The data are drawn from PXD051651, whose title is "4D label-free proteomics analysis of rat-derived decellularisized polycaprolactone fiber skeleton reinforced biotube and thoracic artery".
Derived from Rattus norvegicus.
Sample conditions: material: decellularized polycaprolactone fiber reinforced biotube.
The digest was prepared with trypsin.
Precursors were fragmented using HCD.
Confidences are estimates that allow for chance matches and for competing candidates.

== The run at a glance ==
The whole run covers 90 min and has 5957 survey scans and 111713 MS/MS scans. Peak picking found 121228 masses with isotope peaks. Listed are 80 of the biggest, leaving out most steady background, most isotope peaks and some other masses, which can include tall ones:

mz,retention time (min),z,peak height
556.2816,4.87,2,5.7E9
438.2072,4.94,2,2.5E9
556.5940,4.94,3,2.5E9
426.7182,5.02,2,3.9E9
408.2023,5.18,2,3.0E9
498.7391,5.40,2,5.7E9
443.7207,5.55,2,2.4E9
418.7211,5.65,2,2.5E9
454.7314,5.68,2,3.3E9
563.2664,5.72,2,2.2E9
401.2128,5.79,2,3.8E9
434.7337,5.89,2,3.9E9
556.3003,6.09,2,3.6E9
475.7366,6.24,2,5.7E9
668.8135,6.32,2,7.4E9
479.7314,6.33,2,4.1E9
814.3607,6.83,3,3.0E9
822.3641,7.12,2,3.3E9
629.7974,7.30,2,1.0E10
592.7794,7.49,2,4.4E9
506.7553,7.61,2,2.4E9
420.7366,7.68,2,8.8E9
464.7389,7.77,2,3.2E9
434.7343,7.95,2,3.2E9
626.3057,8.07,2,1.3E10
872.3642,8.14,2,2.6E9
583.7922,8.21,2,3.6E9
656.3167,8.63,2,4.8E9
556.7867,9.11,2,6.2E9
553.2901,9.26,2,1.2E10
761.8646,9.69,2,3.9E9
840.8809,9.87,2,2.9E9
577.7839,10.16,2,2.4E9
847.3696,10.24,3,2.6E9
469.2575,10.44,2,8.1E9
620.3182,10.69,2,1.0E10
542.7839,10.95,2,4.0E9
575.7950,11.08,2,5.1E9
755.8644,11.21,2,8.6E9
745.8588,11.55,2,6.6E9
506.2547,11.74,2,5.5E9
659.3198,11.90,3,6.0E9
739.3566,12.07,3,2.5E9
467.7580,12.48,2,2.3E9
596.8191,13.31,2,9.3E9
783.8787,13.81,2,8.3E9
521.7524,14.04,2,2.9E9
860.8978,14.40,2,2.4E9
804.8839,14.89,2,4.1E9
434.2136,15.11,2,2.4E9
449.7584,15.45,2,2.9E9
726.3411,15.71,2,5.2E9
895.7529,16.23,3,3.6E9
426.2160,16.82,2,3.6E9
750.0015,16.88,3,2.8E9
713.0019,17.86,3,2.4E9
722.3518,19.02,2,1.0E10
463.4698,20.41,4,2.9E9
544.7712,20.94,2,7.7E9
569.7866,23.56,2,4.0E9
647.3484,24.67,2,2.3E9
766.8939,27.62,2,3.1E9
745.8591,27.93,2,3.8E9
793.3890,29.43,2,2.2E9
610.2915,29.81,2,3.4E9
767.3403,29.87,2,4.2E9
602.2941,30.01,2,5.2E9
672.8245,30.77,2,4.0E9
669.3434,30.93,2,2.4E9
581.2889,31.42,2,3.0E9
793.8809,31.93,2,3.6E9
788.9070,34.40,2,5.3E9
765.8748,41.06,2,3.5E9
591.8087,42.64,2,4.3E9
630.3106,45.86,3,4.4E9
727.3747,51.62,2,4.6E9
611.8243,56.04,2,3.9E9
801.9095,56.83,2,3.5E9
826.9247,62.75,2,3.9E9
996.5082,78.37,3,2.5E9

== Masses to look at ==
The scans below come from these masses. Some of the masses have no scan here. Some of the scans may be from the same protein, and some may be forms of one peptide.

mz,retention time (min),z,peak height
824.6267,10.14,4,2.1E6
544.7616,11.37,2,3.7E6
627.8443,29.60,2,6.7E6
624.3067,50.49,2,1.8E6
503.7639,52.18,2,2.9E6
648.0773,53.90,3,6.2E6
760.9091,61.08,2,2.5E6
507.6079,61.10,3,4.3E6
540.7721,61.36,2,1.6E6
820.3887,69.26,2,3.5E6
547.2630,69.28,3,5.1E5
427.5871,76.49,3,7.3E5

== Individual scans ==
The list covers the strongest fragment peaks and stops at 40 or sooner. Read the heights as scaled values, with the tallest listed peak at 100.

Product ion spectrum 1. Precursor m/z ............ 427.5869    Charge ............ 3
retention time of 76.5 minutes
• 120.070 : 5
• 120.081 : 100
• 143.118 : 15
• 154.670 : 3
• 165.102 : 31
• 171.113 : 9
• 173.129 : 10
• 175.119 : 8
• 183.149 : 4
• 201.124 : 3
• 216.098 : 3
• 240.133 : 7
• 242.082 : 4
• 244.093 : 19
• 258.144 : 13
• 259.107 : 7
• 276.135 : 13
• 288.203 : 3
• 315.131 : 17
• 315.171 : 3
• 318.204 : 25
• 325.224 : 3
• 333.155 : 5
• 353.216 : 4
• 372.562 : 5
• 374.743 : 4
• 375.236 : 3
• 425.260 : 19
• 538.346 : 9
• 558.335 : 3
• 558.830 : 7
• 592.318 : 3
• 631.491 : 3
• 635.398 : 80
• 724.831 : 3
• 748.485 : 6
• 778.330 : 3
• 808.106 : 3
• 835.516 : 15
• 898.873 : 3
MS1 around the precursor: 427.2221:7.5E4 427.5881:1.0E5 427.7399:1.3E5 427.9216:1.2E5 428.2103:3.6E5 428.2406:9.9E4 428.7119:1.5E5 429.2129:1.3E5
Peptide: FQGLSLPIHLR
Posterior probability: 0.99
Protein: Mitochondrial ribosomal protein L39 (Mrpl39, A0A8I6A9P7)
Identified fragments: 175.119 y1, 288.203 y2, 425.260 y3, 538.346 y4, 635.398 y5, 318.204 y5++, 748.485 y6, 374.743 y6++, 835.516 y7, 276.135 b2, 333.155 b3, 558.335 y10-H2O++, 558.830 y10-NH3++, 259.107 b2-NH3, 143.118 int GL-CO, 171.113 int GL, 173.129 int LS-CO, 201.124 int LS, 240.133 int GLS-H2O, 258.144 int GLS, 120.081 immonium F

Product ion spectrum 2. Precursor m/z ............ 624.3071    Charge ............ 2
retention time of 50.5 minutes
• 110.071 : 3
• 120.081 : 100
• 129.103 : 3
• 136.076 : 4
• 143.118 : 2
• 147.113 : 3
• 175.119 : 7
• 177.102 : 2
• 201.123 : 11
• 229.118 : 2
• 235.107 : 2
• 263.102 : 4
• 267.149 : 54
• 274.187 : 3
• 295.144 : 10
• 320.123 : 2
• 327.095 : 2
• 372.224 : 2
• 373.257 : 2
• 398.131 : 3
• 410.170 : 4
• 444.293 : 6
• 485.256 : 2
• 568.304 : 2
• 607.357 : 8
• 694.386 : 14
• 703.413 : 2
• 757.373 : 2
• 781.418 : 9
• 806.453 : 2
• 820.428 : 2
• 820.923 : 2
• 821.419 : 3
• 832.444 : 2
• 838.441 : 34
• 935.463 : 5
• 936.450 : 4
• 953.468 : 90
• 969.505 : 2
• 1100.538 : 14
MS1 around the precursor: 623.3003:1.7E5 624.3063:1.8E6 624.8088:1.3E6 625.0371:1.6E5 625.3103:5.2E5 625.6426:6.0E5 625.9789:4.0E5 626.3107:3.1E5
Peptide: FFDGSSYAVVR
Posterior probability: 0.99
Protein: Laminin subunit alpha-4 (Lama4, F1LTF8)
Identified fragments: 175.119 y1, 274.187 y2, 373.257 y3, 444.293 y4, 607.357 y5, 694.386 y6, 781.418 y7, 838.441 y8, 953.468 y9, 1100.538 y10, 295.144 b2, 410.170 b3, 820.428 y8-H2O, 821.419 y8-NH3, 935.463 y9-H2O, 936.450 y9-NH3, 267.149 a2, 235.107 int YA, 263.102 int FD, 320.123 int FDG, 120.081 immonium F, 136.076 immonium Y

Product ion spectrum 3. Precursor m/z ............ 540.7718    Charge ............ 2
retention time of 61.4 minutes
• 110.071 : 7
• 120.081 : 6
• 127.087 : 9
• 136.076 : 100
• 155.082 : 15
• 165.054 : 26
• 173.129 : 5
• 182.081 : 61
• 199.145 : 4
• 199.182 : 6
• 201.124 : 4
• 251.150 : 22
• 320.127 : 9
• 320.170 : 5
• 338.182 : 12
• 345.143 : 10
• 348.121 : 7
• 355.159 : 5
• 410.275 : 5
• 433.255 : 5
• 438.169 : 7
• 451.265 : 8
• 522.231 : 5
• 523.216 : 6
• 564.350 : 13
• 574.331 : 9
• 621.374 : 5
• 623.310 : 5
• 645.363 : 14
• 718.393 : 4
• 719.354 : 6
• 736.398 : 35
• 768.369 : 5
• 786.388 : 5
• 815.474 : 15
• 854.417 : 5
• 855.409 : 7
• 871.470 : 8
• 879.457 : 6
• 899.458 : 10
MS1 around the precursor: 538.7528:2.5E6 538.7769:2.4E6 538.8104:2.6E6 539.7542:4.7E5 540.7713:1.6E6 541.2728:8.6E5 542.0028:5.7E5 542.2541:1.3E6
Peptide: LHSLLGDYY
Posterior probability: 0.99
Protein: Eukaryotic translation initiation factor 3 subunit L (Eif3l, A0A8I5ZLD0)
Identified fragments: 182.081 y1, 345.143 y2, 251.150 b2, 338.182 b3, 451.265 b4, 564.350 b5, 621.374 b6, 736.398 b7, 899.458 b8, 320.170 b3-H2O, 433.255 b4-H2O, 718.393 b7-H2O, 871.470 a8, 173.129 int SL-CO, 201.124 int SL, 110.071 immonium H, 136.076 immonium Y

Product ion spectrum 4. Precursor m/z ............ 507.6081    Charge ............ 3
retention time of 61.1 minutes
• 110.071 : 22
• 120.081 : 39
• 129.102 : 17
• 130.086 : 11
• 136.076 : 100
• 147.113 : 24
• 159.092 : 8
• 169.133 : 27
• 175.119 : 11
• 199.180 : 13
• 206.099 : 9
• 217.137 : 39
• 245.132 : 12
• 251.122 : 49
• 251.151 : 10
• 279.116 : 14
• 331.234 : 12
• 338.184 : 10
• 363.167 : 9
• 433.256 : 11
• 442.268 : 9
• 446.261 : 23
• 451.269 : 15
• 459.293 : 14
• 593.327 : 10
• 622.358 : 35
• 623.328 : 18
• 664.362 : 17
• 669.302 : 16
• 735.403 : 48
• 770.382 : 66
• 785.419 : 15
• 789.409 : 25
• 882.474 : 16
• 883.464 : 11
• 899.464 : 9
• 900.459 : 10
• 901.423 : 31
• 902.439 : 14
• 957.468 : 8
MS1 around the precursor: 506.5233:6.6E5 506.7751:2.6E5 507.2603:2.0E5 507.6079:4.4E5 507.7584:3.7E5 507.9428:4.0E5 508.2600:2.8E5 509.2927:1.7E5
Relative to scan 3, this peptide measures about 440.27 Da heavier. The peaks in common include scan 3's b2, b3, b4 and b8. Moved by the same mass: that scan's y1 to 622.358 (y5 here), y2 to 785.419 (y6 here).
Peptide: LHSLLGDYYQAIK
Posterior probability: 0.99
Protein: Eukaryotic translation initiation factor 3 subunit L (Eif3l, A0A8I5ZLD0)
Identified fragments: 147.113 y1, 331.234 y3, 459.293 y4, 622.358 y5, 785.419 y6, 957.468 y8, 251.151 b2, 338.184 b3, 451.269 b4, 899.464 b8, 129.102 y1-H2O, 130.086 y1-NH3, 442.268 y4-NH3, 433.256 b4-H2O, 363.167 int YQA, 110.071 immonium H, 136.076 immonium Y, 900.459 b8 isotope

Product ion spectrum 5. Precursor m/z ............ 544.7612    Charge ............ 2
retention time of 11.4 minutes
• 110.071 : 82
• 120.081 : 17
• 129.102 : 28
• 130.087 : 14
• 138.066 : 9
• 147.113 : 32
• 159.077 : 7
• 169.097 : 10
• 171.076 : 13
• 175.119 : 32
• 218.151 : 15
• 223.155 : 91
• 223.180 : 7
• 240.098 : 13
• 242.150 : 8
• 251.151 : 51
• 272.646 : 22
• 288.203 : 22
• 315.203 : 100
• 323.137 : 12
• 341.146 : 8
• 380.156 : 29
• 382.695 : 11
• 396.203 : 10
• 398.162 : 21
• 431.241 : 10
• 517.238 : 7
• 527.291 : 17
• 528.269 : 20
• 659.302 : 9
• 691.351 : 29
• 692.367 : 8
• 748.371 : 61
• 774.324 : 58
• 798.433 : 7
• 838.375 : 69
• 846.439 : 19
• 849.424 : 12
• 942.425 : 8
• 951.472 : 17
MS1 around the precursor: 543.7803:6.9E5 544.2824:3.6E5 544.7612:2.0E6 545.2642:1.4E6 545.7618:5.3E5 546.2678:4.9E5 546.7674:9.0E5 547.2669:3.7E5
Peptide: HIYNMDPAK
Posterior probability: 0.99
Protein: Laminin subunit alpha-4 (Lama4, F1LTF8)
Identified fragments: 147.113 y1, 218.151 y2, 315.203 y3, 838.375 y7, 951.472 y8, 251.151 b2, 659.302 b5, 774.324 b6, 942.425 b8, 129.102 y1-H2O, 130.087 y1-NH3, 396.203 b3-H2O, 223.155 a2, 169.097 int PA, 110.071 immonium H

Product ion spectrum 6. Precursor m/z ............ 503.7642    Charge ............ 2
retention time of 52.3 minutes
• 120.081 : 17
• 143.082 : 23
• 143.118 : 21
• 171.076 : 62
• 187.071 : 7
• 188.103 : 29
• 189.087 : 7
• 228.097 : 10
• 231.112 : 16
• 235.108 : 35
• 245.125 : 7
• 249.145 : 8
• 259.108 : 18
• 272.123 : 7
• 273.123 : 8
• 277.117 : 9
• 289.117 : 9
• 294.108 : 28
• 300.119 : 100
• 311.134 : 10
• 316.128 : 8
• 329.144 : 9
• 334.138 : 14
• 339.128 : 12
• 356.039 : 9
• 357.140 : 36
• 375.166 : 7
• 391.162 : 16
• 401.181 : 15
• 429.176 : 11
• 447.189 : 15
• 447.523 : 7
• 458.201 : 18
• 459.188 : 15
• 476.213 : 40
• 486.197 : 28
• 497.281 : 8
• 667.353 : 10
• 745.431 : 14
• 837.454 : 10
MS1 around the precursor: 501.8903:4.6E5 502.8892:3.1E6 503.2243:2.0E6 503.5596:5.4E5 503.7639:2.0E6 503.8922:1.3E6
Peptide: DFNLLEQK
Posterior probability: 0.60
Other possibilities: something else, probability 0.40
Protein: Laminin subunit alpha-4 (Lama4, F1LTF8), if the peptide is right
Identified fragments: 235.108 a2, 120.081 immonium F

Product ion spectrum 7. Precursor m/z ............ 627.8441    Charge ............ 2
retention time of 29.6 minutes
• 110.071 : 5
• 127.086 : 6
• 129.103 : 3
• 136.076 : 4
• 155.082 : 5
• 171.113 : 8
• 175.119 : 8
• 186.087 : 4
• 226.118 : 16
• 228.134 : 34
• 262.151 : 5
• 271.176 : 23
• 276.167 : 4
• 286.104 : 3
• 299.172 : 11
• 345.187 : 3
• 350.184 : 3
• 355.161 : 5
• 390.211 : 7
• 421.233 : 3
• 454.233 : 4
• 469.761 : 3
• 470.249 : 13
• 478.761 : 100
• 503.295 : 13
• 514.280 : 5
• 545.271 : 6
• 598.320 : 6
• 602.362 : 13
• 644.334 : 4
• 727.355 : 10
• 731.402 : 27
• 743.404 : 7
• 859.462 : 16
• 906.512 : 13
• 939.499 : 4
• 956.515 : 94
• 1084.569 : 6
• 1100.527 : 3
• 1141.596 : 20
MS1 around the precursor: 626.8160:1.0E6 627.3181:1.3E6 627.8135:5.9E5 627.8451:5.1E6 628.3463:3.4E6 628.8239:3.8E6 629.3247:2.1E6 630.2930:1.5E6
Peptide: IGGAPQEVLQSR
Posterior probability: 0.99
Protein: Laminin subunit alpha-4 (Lama4, F1LTF8)
Identified fragments: 175.119 y1, 262.151 y2, 390.211 y3, 503.295 y4, 602.362 y5, 731.402 y6, 859.462 y7, 956.515 y8, 478.761 y8++, 514.280 y9++, 1084.569 y10, 1141.596 y11, 171.113 b2, 228.134 b3, 299.172 b4, 421.233 y7-H2O++, 469.761 y8-H2O++, 470.249 y8-NH3++, 271.176 a4, 186.087 int GGA, 226.118 int PQ, 355.161 int PQE, 454.233 int PQEV

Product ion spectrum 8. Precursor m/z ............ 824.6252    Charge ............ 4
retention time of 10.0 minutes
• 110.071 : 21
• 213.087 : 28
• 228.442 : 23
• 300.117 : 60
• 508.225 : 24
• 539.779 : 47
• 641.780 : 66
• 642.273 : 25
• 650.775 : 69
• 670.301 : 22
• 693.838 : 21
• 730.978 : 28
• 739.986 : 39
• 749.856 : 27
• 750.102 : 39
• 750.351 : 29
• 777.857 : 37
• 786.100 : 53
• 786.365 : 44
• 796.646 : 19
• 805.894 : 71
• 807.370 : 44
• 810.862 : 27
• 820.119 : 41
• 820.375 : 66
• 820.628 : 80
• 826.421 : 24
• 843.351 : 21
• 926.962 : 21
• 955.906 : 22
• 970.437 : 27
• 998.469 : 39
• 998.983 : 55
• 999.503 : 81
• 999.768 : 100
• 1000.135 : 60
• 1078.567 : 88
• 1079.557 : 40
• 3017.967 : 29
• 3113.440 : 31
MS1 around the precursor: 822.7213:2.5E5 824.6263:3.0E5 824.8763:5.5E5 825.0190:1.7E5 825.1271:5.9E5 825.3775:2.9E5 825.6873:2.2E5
Peptide: no peptide assigned

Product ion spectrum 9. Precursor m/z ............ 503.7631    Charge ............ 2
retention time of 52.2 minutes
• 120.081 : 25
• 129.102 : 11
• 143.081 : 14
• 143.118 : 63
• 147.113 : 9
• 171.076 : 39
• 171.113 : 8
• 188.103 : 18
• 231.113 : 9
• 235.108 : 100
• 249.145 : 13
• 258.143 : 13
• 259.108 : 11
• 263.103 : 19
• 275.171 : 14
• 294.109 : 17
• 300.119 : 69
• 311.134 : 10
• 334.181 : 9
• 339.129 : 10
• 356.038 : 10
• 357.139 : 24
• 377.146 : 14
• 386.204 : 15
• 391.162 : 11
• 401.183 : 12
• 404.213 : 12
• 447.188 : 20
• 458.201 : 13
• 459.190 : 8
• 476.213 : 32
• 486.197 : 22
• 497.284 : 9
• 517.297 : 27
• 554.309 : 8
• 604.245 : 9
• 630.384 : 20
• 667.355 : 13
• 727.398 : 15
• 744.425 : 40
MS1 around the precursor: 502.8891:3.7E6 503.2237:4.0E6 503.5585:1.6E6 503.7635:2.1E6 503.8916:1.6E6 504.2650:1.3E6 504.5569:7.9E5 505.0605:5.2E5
Peptide: DFNLLEQK
Posterior probability: 0.99
Protein: Laminin subunit alpha-4 (Lama4, F1LTF8)
Identified fragments: 147.113 y1, 275.171 y2, 404.213 y3, 517.297 y4, 630.384 y5, 744.425 y6, 263.103 b2, 377.146 b3, 129.102 y1-H2O, 258.143 y2-NH3, 386.204 y3-H2O, 727.398 y6-NH3, 235.108 a2, 120.081 immonium F

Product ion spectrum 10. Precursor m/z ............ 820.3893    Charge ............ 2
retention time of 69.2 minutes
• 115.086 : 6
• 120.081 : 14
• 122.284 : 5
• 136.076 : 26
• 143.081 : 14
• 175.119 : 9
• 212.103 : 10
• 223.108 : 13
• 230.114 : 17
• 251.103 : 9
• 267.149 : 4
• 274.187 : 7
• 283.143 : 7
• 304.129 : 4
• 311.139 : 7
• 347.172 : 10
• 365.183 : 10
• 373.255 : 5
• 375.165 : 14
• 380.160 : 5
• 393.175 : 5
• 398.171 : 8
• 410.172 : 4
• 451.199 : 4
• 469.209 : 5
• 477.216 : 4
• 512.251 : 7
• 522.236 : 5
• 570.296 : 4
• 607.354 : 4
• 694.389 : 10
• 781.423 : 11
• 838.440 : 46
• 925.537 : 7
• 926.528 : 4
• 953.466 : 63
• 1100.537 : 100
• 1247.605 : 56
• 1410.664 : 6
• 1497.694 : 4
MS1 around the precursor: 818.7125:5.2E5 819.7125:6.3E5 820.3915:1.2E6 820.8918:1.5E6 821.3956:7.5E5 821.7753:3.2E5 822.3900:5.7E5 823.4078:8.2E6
Compared with scan 2, this peptide measures about 392.16 Da heavier. Recurring here: that scan's y2, y3, y5, y6, y7, y8, y9 and y10.
Peptide: AASYFFDGSSYAVVR
Posterior probability: 0.99
Protein: Laminin subunit alpha-4 (Lama4, F1LTF8)
Identified fragments: 175.119 y1, 274.187 y2, 373.255 y3, 607.354 y5, 694.389 y6, 781.423 y7, 838.440 y8, 953.466 y9, 1100.537 y10, 1247.605 y11, 1410.664 y12, 1497.694 y13, 143.081 b2, 230.114 b3, 393.175 b4, 212.103 b3-H2O, 375.165 b4-H2O, 522.236 b5-H2O, 115.086 a2, 365.183 a4, 223.108 int SY-CO, 251.103 int SY, 283.143 int YF-CO, 311.139 int YF, 380.160 int SYF-H2O, 398.171 int SYF, 410.172 int FFD, 469.209 int ASYF, 120.081 immonium F, 136.076 immonium Y

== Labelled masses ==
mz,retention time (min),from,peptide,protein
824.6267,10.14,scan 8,not assigned,-
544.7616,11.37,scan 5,HIYNMDPAK,Lama4
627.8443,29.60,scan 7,IGGAPQEVLQSR,Lama4
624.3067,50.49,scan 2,FFDGSSYAVVR,Lama4
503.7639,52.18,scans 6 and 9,DFNLLEQK,Lama4
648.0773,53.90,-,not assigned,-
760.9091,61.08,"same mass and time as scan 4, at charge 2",LHSLLGDYYQAIK,Eif3l
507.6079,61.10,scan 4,LHSLLGDYYQAIK,Eif3l
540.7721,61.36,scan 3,LHSLLGDYY,Eif3l
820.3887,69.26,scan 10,AASYFFDGSSYAVVR,Lama4
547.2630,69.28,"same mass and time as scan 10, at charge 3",AASYFFDGSSYAVVR,Lama4
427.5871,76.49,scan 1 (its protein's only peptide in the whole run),FQGLSLPIHLR,Mrpl39 (rests on one peptide)

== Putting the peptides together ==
- Scans 2, 5, 7, 9 and 10: 5 peptides of Laminin subunit alpha-4 (Lama4, F1LTF8). These scans cover residues 1018-1026, 1042-1056, 1170-1181 and 1206-1213 of its 1817 residues. Scan 6 may belong here too.
- Scans 3 and 4: 2 peptides of Eukaryotic translation initiation factor 3 subunit L (Eif3l, A0A8I5ZLD0). These scans cover residues 337-349 of its 621 residues.